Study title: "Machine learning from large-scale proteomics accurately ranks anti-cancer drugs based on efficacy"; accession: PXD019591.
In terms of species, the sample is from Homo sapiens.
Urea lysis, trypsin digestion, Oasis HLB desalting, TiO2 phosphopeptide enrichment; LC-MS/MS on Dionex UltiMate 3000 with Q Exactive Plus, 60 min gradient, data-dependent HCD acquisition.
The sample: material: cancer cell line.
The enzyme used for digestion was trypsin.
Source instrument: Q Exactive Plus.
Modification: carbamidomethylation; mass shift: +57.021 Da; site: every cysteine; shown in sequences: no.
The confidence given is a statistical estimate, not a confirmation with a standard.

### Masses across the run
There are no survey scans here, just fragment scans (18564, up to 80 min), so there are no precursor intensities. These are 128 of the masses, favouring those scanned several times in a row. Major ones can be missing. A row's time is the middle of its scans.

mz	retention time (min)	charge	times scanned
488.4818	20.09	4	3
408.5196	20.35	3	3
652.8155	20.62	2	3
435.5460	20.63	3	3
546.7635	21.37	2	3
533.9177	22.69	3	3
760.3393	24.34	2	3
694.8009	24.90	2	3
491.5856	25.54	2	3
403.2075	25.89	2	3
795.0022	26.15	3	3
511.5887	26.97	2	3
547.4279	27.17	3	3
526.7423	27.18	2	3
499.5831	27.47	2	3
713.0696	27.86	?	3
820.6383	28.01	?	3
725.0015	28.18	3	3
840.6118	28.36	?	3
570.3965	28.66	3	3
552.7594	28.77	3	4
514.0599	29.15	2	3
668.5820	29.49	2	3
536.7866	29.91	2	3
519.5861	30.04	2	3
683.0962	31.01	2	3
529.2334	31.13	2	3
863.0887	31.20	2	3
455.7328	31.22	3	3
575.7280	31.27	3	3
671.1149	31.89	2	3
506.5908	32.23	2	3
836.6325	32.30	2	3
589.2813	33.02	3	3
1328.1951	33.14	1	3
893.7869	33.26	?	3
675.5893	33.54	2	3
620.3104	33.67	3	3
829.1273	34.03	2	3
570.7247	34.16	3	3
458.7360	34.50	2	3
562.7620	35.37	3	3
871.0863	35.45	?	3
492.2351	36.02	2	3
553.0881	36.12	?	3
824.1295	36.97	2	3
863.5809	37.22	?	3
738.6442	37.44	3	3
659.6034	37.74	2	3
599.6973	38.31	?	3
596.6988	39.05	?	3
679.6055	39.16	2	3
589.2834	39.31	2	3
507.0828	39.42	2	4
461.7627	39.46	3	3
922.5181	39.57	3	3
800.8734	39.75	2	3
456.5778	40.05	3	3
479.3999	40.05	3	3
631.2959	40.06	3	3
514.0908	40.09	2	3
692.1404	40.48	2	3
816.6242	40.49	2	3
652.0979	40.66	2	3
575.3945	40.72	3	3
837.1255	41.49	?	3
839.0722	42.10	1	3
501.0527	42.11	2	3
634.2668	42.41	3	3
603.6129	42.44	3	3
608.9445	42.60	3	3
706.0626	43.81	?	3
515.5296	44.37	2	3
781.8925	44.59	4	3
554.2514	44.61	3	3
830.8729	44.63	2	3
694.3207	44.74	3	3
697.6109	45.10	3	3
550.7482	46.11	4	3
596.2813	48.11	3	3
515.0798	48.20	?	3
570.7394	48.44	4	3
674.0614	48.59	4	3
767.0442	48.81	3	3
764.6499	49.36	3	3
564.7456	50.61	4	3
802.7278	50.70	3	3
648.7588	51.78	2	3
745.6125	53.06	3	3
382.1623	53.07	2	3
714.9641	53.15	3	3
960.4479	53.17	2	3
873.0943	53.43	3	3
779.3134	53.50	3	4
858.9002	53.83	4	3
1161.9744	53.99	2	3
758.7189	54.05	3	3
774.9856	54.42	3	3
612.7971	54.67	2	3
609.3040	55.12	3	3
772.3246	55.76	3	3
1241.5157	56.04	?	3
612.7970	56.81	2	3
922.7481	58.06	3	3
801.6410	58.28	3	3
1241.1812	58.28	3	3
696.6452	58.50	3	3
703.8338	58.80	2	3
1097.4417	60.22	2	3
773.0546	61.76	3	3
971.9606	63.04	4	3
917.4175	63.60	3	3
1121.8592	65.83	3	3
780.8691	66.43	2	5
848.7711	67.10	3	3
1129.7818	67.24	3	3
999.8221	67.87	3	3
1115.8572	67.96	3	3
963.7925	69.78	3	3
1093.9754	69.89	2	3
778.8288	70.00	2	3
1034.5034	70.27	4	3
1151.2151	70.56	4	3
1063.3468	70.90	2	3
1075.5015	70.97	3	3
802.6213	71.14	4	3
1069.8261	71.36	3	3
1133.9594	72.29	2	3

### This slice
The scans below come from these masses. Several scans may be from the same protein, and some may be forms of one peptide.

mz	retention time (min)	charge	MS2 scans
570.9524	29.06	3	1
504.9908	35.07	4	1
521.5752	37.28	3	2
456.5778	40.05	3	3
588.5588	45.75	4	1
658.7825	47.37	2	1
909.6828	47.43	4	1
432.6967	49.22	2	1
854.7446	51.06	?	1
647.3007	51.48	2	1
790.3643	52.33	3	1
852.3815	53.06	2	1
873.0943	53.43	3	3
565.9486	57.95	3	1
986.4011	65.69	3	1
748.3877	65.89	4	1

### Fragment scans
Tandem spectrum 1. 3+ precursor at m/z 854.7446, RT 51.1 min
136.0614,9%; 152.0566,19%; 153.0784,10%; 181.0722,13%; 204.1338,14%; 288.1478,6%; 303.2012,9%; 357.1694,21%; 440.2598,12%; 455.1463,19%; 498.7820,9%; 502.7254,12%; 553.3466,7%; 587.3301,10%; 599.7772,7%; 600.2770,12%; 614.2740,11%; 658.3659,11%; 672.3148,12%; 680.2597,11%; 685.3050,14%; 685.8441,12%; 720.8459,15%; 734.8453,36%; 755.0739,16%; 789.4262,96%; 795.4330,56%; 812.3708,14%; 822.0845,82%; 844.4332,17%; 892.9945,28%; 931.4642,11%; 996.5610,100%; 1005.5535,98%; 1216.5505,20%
Proposed peptides:
1) MRS(+79.97)PQPARPGS(+79.97)AAVPGAAFAPIPR | 90%
Protein: Isoform 2 of Synaptopodin (SYNPO, Q8N3V7-2)
Fragment annotation: y5+ (553.3466) | y10+ (996.5610) | y10++ (498.7820) | b2+ +MR (288.1478) | b3+ +S(+79.97) (455.1463) | b5+ +PQ (680.2597) | b8++ +PAR (502.7254) | y19-H3PO4++ (892.9945) | y21-H3PO4++ (1005.5535) | b3-H3PO4+ (357.1694) | b11-H3PO4++ (614.2740) | b13-H3PO4++ (685.3050) | b14-H3PO4++ (734.8453) | p-H3PO4+++ (822.0845)

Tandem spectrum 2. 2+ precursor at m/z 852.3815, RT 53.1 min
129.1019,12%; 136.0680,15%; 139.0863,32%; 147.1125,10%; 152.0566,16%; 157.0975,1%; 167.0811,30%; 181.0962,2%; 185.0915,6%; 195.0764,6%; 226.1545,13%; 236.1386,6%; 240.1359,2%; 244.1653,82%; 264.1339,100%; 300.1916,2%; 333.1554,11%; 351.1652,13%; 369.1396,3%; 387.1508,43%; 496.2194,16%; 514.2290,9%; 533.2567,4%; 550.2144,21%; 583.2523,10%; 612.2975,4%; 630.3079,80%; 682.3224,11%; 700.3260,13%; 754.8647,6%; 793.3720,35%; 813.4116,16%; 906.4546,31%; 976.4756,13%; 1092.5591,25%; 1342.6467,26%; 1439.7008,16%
Proposed peptides:
1) S(+79.97)PPSYSVLYPSSDPK | 99%
Protein: Isoform 2 of Synaptopodin (SYNPO, Q8N3V7-2) (or a close relative)
Fragment annotation: y1+ +K (147.1125) | y2+ +P (244.1653) | y5+ +SSD (533.2567) | y6+ +P (630.3079) | y7+ +Y (793.3720) | y8+ +L (906.4546) | y10+ +SV (1092.5591) | y12+ +SY (1342.6467) | y13+ +P (1439.7008) | y1-H2O+ (129.1019) | y2-H2O+ (226.1545) | y6-H2O+ (612.2975) | b2-H3PO4+ (167.0811) | b3-H3PO4+ (264.1339) | b4-H3PO4+ (351.1652) | b5-H3PO4+ (514.2290) | b7-H3PO4+ (700.3260) | b8-H3PO4+ (813.4116) | b9-H3PO4+ (976.4756) | internal-PS-CO (157.0975) | internal-PS (185.0915) | internal-SVL (300.1916) | internal-PSSD (387.1508)

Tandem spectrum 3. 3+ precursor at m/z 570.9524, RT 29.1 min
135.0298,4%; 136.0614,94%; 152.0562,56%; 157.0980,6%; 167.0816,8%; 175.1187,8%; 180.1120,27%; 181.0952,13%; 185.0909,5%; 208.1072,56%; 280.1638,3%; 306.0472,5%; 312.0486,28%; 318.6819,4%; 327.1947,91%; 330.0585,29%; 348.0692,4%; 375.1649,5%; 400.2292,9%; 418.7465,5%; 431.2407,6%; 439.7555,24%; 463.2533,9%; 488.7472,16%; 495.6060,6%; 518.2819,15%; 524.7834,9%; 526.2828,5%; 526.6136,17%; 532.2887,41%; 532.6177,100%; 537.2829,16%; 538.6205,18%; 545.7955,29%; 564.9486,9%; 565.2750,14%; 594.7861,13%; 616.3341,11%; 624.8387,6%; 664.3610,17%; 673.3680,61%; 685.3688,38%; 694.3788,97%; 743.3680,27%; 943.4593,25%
Proposed peptides:
1) QPPSLPDRS(+79.97)PRPQR | 90%
Protein: Isoform 2 of Synaptopodin (SYNPO, Q8N3V7-2) (or a close relative)
Fragment annotation: y1+ +R (175.1187) | y3+ +PQ (400.2292) | y5++ +PR (327.1947) | y7++ +RS(+79.97) (488.7472) | y9++ +PD (594.7861) | y12++ +PSL (743.3680) | y5-NH3++ (318.6819) | y7-H3PO4++ (439.7555) | y9-H3PO4++ (545.7955) | y12-H3PO4++ (694.3788) | b2-H2O+ (208.1072) | p-H2O+++ (564.9486) | p-NH3+++ (565.2750)

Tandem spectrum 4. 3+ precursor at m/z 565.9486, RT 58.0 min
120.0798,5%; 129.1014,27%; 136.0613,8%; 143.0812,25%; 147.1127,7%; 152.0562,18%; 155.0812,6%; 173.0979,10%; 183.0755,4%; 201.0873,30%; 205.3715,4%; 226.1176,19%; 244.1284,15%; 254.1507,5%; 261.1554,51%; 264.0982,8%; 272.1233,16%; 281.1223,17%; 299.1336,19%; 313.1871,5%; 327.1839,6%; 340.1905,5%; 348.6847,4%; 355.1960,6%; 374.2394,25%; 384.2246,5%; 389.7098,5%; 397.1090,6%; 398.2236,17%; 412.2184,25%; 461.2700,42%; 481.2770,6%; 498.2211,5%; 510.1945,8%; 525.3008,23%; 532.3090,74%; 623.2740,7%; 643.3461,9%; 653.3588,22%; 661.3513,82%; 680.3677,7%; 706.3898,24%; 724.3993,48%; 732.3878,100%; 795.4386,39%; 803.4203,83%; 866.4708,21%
Proposed peptides:
1) S(+79.97)TQLLQAAAAEASLNK | 75%
2) ST(+79.97)QLLQAAAAEASLNK | 20%
The peaks do not settle the modification site.
Protein: AP2-associated protein kinase 1 (AAK1, Q2M2I8)
Fragment annotation, assuming the first: y1+ +K (147.1127) | y2+ +N (261.1554) | y3+ +L (374.2394) | y4+ +S (461.2700) | y5+ +A (532.3090) | y6+ +E (661.3513) | y7+ +A (732.3878) | y8+ +A (803.4203) | b3+ +S(+79.97)TQ (397.1090) | b4+ +L (510.1945) | b5+ +L (623.2740) | y1-H2O+ (129.1014) | y2-NH3+ (244.1284) | y6-H2O+ (643.3461) | b3-H3PO4+ (299.1336) | b4-H3PO4+ (412.2184) | b5-H3PO4+ (525.3008) | b6-H3PO4+ (653.3588) | b7-H3PO4+ (724.3993) | b8-H3PO4+ (795.4386) | b9-H3PO4+ (866.4708) | internal-AA (143.0812) | internal-AE-H2O (183.0755) | internal-AE (201.0873) | internal-AAE (272.1233) | internal-LQA (313.1871) | internal-LQAA (384.2246)

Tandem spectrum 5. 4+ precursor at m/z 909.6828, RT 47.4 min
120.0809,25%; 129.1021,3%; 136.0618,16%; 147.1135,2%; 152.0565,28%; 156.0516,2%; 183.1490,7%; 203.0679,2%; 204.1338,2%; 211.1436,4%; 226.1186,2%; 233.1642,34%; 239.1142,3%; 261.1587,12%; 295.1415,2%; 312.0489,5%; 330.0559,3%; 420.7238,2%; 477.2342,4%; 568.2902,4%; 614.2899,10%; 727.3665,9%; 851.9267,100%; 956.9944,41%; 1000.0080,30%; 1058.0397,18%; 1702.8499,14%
Proposed peptides:
1) FLSAQSHSTS(+79.97)PQGLDSPLPLEGSGAHQVLHNESK | 25%
2) FLSAQSHSTSPQGLDS(+79.97)PLPLEGSGAHQVLHNESK | 5%
3) FLS(+79.97)AQSHSTSPQGLDSPLPLEGSGAHQVLHNESK | 5%
4) FLSAQSHS(+79.97)TSPQGLDSPLPLEGSGAHQVLHNESK | 5%
The peaks do not settle the modification site.
Protein: Protein FAM83H (FAM83H, Q6ZRV2), if the peptide is right
Fragment annotation, assuming the first: y1+ +K (147.1135) | y4+ +NES (477.2342) | y4++ (239.1142) | y5+ +H (614.2899) | y6+ +L (727.3665) | y16+ (1702.8499) | y16++ (851.9267) | y16+++ (568.2902) | y18++ +PL (956.9944) | y20++ +DS (1058.0397) | b2+ +FL (261.1587) | y1-H2O+ (129.1021) | a2+ (233.1642) | internal-PL-CO (183.1490) | internal-DS (203.0679) | internal-PL (211.1436) | internal-PQ (226.1186) | imm F (120.0809)

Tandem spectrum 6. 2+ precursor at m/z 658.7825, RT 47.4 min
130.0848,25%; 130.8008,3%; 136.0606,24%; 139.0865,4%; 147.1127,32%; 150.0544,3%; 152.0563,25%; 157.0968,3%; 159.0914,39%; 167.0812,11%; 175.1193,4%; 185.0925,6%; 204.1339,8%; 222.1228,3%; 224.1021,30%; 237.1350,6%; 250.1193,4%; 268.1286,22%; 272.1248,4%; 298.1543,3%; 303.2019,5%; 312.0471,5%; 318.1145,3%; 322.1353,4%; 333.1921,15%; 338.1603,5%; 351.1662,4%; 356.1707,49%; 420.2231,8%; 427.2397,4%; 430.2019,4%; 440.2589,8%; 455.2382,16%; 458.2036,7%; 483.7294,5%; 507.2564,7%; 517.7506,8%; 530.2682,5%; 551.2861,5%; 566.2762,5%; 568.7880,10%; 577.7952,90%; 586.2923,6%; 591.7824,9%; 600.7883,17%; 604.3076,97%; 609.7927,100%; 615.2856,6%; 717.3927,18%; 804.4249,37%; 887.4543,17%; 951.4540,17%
Proposed peptides:
1) SPT(+79.97)M(+15.99)SLPSSWK | 80%
2) S(+79.97)PTM(+15.99)SLPSSWK | 20%
The peaks do not settle the modification site.
Protein: Isoform 2 of Synaptopodin (SYNPO, Q8N3V7-2) (or a close relative)
Fragment annotation, assuming the first: y1+ +K (147.1127) | y2+ +W (333.1921) | y3+ +S (420.2231) | y4+ +S (507.2564) | y5+ +P (604.3076) | y6+ +L (717.3927) | y7+ +S (804.4249) | y8+ +M(+15.99) (951.4540) | b2+ +SP (185.0925) | y1-NH3+ (130.0848) | y5-H2O+ (586.2923) | y9-H3PO4++ (517.7506) | y10-H3PO4++ (566.2762) | b2-H2O+ (167.0812) | b3-H3PO4+ (268.1286) | b6-H3PO4+ (615.2856) | a2+ (157.0968) | p-H3PO4++ (609.7927) | internal-PSS (272.1248) | internal-PSSW (458.2036) | imm W (159.0914)

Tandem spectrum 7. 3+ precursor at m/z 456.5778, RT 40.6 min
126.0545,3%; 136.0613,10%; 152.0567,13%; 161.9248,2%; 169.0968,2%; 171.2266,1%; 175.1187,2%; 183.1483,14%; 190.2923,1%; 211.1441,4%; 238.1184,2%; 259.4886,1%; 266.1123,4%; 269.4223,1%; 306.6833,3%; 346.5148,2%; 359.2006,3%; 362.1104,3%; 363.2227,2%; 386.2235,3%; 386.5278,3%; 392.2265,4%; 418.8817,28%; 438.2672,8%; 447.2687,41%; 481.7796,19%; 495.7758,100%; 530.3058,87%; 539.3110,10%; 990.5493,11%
Proposed peptides:
1) LPPS(+79.97)PALPRPSR | 99%
Protein: Isoform 2 of Synaptopodin (SYNPO, Q8N3V7-2) (or a close relative)
Fragment annotation: y1+ +R (175.1187) | y3+ +PS (359.2006) | y5++ +PR (306.6833) | y6++ +L (363.2227) | y8++ +PA (447.2687) | y11+++ +PPS(+79.97) (418.8817) | b2+ +LP (211.1441) | y8-H2O++ (438.2672) | y9-H3PO4++ (481.7796) | y10-H3PO4++ (530.3058) | a2+ (183.1483) | internal-PA (169.0968) | internal-PPS(+79.97) (362.1104)

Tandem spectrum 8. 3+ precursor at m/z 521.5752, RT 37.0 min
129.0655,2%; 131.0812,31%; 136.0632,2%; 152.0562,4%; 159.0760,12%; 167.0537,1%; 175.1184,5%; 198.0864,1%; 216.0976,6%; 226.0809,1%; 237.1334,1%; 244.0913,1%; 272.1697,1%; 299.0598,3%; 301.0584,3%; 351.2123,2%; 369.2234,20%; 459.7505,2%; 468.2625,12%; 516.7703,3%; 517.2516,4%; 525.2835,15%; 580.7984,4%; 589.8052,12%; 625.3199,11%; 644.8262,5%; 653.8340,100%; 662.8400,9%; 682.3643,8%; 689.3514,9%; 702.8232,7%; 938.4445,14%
Proposed peptides:
1) SAGAENPRPFS(+79.97)PPR | 99%
Protein: Isoform 2 of Synaptopodin (SYNPO, Q8N3V7-2)
Fragment annotation: y1+ +R (175.1184) | y2+ +P (272.1697) | y3+ +P (369.2234) | y8++ (517.2516) | y12++ (702.8232) | b2+ +SA (159.0760) | b3+ +G (216.0976) | y3-H2O+ (351.2123) | y6-H3PO4+ (682.3643) | y8-H3PO4++ (468.2625) | y9-H3PO4++ (525.2835) | y10-H3PO4++ (589.8052) | y11-H3PO4++ (625.3199) | y12-H3PO4++ (653.8340) | y13-H3PO4++ (689.3514) | b3-H2O+ (198.0864) | a2+ (131.0812) | internal-AG (129.0655) | internal-EN-H2O (226.0809) | internal-EN (244.0913)

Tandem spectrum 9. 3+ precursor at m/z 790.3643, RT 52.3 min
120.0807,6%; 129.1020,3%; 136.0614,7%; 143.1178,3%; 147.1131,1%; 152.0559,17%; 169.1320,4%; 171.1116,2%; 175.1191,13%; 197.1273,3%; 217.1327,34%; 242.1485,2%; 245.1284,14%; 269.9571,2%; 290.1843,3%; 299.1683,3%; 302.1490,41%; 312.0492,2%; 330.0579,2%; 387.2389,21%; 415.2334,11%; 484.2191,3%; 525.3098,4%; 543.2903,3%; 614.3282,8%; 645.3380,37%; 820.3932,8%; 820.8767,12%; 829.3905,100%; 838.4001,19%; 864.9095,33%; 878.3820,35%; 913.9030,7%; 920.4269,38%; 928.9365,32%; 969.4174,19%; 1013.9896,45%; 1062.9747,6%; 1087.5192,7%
Proposed peptides:
1) PFGIQAPGGTSQMERS(+79.97)PMLER | 75%
2) PFGIQAPGGTS(+79.97)QMERSPMLER | 10%
The peaks do not settle the modification site.
Protein: Isoform 2 of Synaptopodin (SYNPO, Q8N3V7-2) (or a close relative)
Fragment annotation, assuming the first: y1+ +R (175.1191) | y5+ (645.3380) | y15++ (878.3820) | y16++ +A (913.9030) | y19++ +GIQ (1062.9747) | b2+ +PF (245.1284) | b3+ +G (302.1490) | b4+ +I (415.2334) | b5+ +Q (543.2903) | b6+ +A (614.3282) | y15-H3PO4++ (829.3905) | y16-H3PO4++ (864.9095) | y17-H3PO4++ (928.9365) | y17-NH3++ (969.4174) | y19-H3PO4++ (1013.9896) | y20-H3PO4++ (1087.5192) | a2+ (217.1327) | a4+ (387.2389) | internal-GI-CO (143.1178) | internal-GI (171.1116) | internal-IQ (242.1485) | internal-GIQ (299.1683) | imm F (120.0807)

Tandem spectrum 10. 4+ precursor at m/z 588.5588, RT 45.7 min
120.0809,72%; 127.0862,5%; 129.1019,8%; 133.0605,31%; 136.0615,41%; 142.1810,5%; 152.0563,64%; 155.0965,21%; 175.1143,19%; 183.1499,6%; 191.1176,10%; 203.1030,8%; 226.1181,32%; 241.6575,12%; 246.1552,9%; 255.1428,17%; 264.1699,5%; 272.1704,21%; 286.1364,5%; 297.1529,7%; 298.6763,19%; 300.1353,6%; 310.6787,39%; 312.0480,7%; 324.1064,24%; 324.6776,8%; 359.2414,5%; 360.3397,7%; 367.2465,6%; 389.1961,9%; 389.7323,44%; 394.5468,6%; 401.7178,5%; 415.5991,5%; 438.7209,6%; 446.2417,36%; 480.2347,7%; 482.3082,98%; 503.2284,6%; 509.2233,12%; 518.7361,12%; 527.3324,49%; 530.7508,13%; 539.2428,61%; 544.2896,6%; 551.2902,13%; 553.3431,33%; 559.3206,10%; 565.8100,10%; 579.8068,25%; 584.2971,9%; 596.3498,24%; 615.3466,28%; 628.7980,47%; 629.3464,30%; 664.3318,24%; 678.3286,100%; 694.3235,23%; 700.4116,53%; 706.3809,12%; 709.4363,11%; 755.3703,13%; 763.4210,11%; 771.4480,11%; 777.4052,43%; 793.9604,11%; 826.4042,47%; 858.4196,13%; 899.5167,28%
Proposed peptides:
1) RS(+79.97)PQPARPGSAAVPGAAFAPIPR | 98%
Protein: Isoform 2 of Synaptopodin (SYNPO, Q8N3V7-2)
Fragment annotation: y2+ +PR (272.1704) | y4+ +PI (482.3082) | y4++ (241.6575) | y5+ +A (553.3431) | y6+ +F (700.4116) | y7+ +A (771.4480) | y9+ +GA (899.5167) | b2+ +RS(+79.97) (324.1064) | b12++ (628.7980) | b13++ +V (678.3286) | b15++ +PG (755.3703) | b17++ +AA (826.4042) | y2-NH3+ (255.1428) | y3-H2O+ (367.2465) | b11-H3PO4++ (544.2896) | b12-H3PO4++ (579.8068) | b13-H3PO4++ (629.3464) | b15-H3PO4++ (706.3809) | p-NH3++++ (584.2971) | internal-PQ (226.1181) | internal-QPA (297.1529) | imm F (120.0809)

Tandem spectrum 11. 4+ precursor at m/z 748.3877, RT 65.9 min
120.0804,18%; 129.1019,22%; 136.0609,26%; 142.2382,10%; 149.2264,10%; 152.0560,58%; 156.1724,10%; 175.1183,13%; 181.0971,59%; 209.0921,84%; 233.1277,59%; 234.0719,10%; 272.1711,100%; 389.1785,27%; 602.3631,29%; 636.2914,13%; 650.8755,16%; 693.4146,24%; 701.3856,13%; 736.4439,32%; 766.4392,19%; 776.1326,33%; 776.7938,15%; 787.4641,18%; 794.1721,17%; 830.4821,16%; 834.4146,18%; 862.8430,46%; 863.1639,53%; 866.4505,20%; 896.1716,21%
Proposed peptides:
1) (-17.03)-QPPYQLRPSLFVLS(+79.97)PIKEPAKVS(+79.97)PR | 70%
2) (-17.03)-QPPYQLRPS(+79.97)LFVLSPIKEPAKVS(+79.97)PR | 20%
The peaks do not settle the modification site.
Protein: Isoform 2 of Synaptopodin (SYNPO, Q8N3V7-2) (or a close relative)
Fragment annotation, assuming the first: y1+ +R (175.1183) | y2+ +P (272.1711) | y7+ (834.4146) | b2+ +(-17.03)-QP (209.0921) | b7+ (866.4505) | y7-H3PO4+ (736.4439) | y11-H3PO4++ (602.3631) | a2+ (181.0971) | internal-PYQ (389.1785) | imm F (120.0804)

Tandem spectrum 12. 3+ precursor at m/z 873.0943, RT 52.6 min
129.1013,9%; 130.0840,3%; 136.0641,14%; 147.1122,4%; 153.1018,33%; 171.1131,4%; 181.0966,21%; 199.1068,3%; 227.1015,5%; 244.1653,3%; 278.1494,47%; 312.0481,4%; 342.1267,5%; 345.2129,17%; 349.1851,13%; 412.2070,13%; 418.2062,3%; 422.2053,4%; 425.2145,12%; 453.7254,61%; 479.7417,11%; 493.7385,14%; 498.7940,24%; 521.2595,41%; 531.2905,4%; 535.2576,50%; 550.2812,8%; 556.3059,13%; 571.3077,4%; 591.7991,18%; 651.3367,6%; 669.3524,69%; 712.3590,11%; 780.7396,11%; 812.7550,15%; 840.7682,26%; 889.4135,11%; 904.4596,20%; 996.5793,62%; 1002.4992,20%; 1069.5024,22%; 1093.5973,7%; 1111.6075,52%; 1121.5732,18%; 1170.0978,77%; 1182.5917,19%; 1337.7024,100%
Proposed peptides:
1) TPPAS(+79.97)LYHGYLPEN(+0.98)GVLRPEPTK | 90%
Protein: Isoform 2 of Synaptopodin (SYNPO, Q8N3V7-2) (or a close relative)
Fragment annotation: y1+ +K (147.1122) | y3+ +PT (345.2129) | y5+ +PE (571.3077) | y9+ (996.5793) | y9++ (498.7940) | y10+ +N(+0.98) (1111.6075) | y10++ (556.3059) | y12+ +PE (1337.7024) | y12++ (669.3524) | y16++ (904.4596) | b2+ +TP (199.1068) | y1-H2O+ (129.1013) | y1-NH3+ (130.0840) | y10-H2O+ (1093.5973) | b2-H2O+ (181.0966) | b3-H2O+ (278.1494) | b4-H2O+ (349.1851) | b7-H3PO4+ (712.3590) | b8-H3PO4++ (425.2145) | b9-H3PO4++ (453.7254) | b10-H3PO4+ (1069.5024) | b10-H3PO4++ (535.2576) | b11-H3PO4+ (1182.5917) | b11-H3PO4++ (591.7991) | a2+ (171.1131) | internal-PE (227.1015) | internal-PEN(+0.98) (342.1267)

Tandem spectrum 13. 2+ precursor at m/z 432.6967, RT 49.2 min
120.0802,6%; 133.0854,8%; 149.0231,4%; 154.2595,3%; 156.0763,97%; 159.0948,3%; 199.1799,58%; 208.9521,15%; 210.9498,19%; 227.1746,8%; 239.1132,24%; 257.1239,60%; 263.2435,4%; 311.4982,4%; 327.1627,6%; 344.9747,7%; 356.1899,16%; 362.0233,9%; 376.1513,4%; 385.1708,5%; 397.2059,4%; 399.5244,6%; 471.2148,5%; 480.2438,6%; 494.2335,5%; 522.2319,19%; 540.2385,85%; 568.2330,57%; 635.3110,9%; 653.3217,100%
Proposed peptides:
1) ILS(+79.97)DVTH | 99%
Protein: AP2-associated protein kinase 1 (AAK1, Q2M2I8)
Fragment annotation: y1+ +H (156.0763) | y2+ +T (257.1239) | y3+ +V (356.1899) | y4+ +D (471.2148) | y6++ +LS(+79.97) (376.1513) | b2+ +IL (227.1746) | y2-H2O+ (239.1132) | y5-H3PO4+ (540.2385) | y6-H3PO4+ (653.3217) | y6-H3PO4++ (327.1627) | a2+ (199.1799)

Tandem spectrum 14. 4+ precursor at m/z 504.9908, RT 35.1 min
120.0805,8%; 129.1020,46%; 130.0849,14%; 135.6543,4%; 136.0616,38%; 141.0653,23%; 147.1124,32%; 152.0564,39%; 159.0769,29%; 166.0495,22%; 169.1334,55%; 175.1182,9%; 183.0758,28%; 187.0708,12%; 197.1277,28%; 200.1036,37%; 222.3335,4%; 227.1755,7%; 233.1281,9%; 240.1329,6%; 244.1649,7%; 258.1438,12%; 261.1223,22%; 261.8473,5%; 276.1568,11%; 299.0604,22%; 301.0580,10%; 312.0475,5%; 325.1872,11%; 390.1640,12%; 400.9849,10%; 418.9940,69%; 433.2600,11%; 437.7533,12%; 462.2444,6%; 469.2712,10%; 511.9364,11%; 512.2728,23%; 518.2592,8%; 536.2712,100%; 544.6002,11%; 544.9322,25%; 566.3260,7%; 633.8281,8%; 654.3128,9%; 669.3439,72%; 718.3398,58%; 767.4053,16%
Proposed peptides:
1) AQGEPVAGHES(+79.97)PKIPYEK | 99%
Protein: Protein transport protein Sec31A (SEC31A, O94979)
Fragment annotation: y1+ +K (147.1124) | y2+ +E (276.1568) | y4+ +PY (536.2712) | y5++ +I (325.1872) | y7++ +PK (437.7533) | y10++ +HES(+79.97) (654.3128) | y12++ +AG (718.3398) | y14+++ +PV (544.6002) | b2+ +AQ (200.1036) | y1-H2O+ (129.1020) | y1-NH3+ (130.0849) | y2-H2O+ (258.1438) | y4-H2O+ (518.2592) | y11-H3PO4++ (633.8281) | y12-H3PO4++ (669.3439) | y14-H3PO4++ (767.4053) | b2-NH3+ (183.0758) | internal-GE-CO (159.0769) | internal-PV-CO (169.1334) | internal-GE (187.0708) | internal-PV (197.1277) | internal-PY-CO (233.1281) | internal-PY (261.1223) | internal-PYE (390.1640) | internal-PVAGH (462.2444)

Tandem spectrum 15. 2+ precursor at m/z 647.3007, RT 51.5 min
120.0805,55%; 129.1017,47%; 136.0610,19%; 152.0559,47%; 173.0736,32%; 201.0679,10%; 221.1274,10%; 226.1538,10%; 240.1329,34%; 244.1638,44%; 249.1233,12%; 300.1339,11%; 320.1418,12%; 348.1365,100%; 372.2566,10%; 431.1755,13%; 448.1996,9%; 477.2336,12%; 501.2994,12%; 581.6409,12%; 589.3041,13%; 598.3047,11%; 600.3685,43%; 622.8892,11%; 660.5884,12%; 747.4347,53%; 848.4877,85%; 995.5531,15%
Proposed peptides:
1) S(+79.97)MFTFVEKPK | 99%
Protein: Isoform 2 of Synaptopodin (SYNPO, Q8N3V7-2) (or a close relative)
Fragment annotation: y2+ +PK (244.1638) | y3+ +K (372.2566) | y4+ +E (501.2994) | y5+ +V (600.3685) | y6+ +F (747.4347) | y7+ +T (848.4877) | y8+ +F (995.5531) | y1-H2O+ (129.1017) | y2-H2O+ (226.1538) | b2-H3PO4+ (201.0679) | b3-H3PO4+ (348.1365) | p-H3PO4++ (598.3047) | internal-FT-CO (221.1274) | internal-FT (249.1233) | internal-TFVE (477.2336) | imm F (120.0805)

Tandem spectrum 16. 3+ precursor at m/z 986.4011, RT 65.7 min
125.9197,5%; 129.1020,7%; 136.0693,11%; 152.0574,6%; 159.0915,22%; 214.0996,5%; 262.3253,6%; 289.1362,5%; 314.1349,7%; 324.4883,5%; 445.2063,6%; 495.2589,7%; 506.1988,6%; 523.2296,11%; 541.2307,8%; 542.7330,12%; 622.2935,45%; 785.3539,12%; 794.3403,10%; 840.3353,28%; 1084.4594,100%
Proposed peptides:
1) TSQQNVYNPSEGST(+79.97)WNPFDDDNFSK | 15%
2) TSQQNVYNPSEGS(+79.97)TWNPFDDDNFSK | 15%
3) TSQQNVYNPS(+79.97)EGSTWNPFDDDNFSK | 15%
4) TSQQNVY(+79.97)NPSEGSTWNPFDDDNFSK | 5%
The peaks do not settle the modification site.
Protein: AP2-associated protein kinase 1 (AAK1, Q2M2I8), if the peptide is right
Fragment annotation, assuming the first: y4+ (495.2589) | y7+ +DDD (840.3353) | y9+ +PF (1084.4594) | y9++ (542.7330) | b4+ (445.2063) | y1-H2O+ (129.1020) | b5-H2O+ (541.2307) | internal-PSE (314.1349) | imm W (159.0915)

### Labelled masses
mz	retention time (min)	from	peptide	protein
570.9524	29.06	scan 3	QPPSLPDRS(+79.97)PRPQR	SYNPO (or a close relative)
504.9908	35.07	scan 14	AQGEPVAGHES(+79.97)PKIPYEK	SEC31A
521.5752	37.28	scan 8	SAGAENPRPFS(+79.97)PPR	SYNPO
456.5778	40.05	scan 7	LPPS(+79.97)PALPRPSR	SYNPO (or a close relative)
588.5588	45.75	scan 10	RS(+79.97)PQPARPGSAAVPGAAFAPIPR	SYNPO
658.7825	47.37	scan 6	SPT(+79.97)M(+15.99)SLPSSWK (site uncertain)	SYNPO (or a close relative)
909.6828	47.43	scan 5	FLSAQSHSTS(+79.97)PQGLDSPLPLEGSGAHQVLHNESK (only a guess)	FAM83H, if the peptide is right
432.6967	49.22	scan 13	ILS(+79.97)DVTH	AAK1
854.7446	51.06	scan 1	MRS(+79.97)PQPARPGS(+79.97)AAVPGAAFAPIPR	SYNPO
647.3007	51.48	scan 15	S(+79.97)MFTFVEKPK	SYNPO (or a close relative)
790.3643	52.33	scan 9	PFGIQAPGGTSQMERS(+79.97)PMLER (site uncertain)	SYNPO (or a close relative)
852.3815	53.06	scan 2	S(+79.97)PPSYSVLYPSSDPK	SYNPO (or a close relative)
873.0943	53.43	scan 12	TPPAS(+79.97)LYHGYLPEN(+0.98)GVLRPEPTK	SYNPO (or a close relative)
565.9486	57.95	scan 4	S(+79.97)TQLLQAAAAEASLNK (site uncertain)	AAK1
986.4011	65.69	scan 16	TSQQNVYNPSEGST(+79.97)WNPFDDDNFSK (only a guess)	AAK1, if the peptide is right
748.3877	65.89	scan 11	(-17.03)-QPPYQLRPSLFVLS(+79.97)PIKEPAKVS(+79.97)PR (site uncertain)	SYNPO (or a close relative)

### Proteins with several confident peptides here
- Scans 1, 2, 3, 6, 7, 8, 9, 10, 11, 12 and 15: 11 peptides of Isoform 2 of Synaptopodin (SYNPO, Q8N3V7-2). These scans cover residues 242-262, 273-286, 336-350, 379-388, 510-520, 539-586, 607-618, 774-787 and 802-825 of its 903 residues. 8 of the peptides could also come from a close relative.
- Scans 4 and 13: 2 peptides of AP2-associated protein kinase 1 (AAK1, Q2M2I8). These scans cover residues 635-641 and 652-667 of its 961 residues. Scan 16 may belong here too.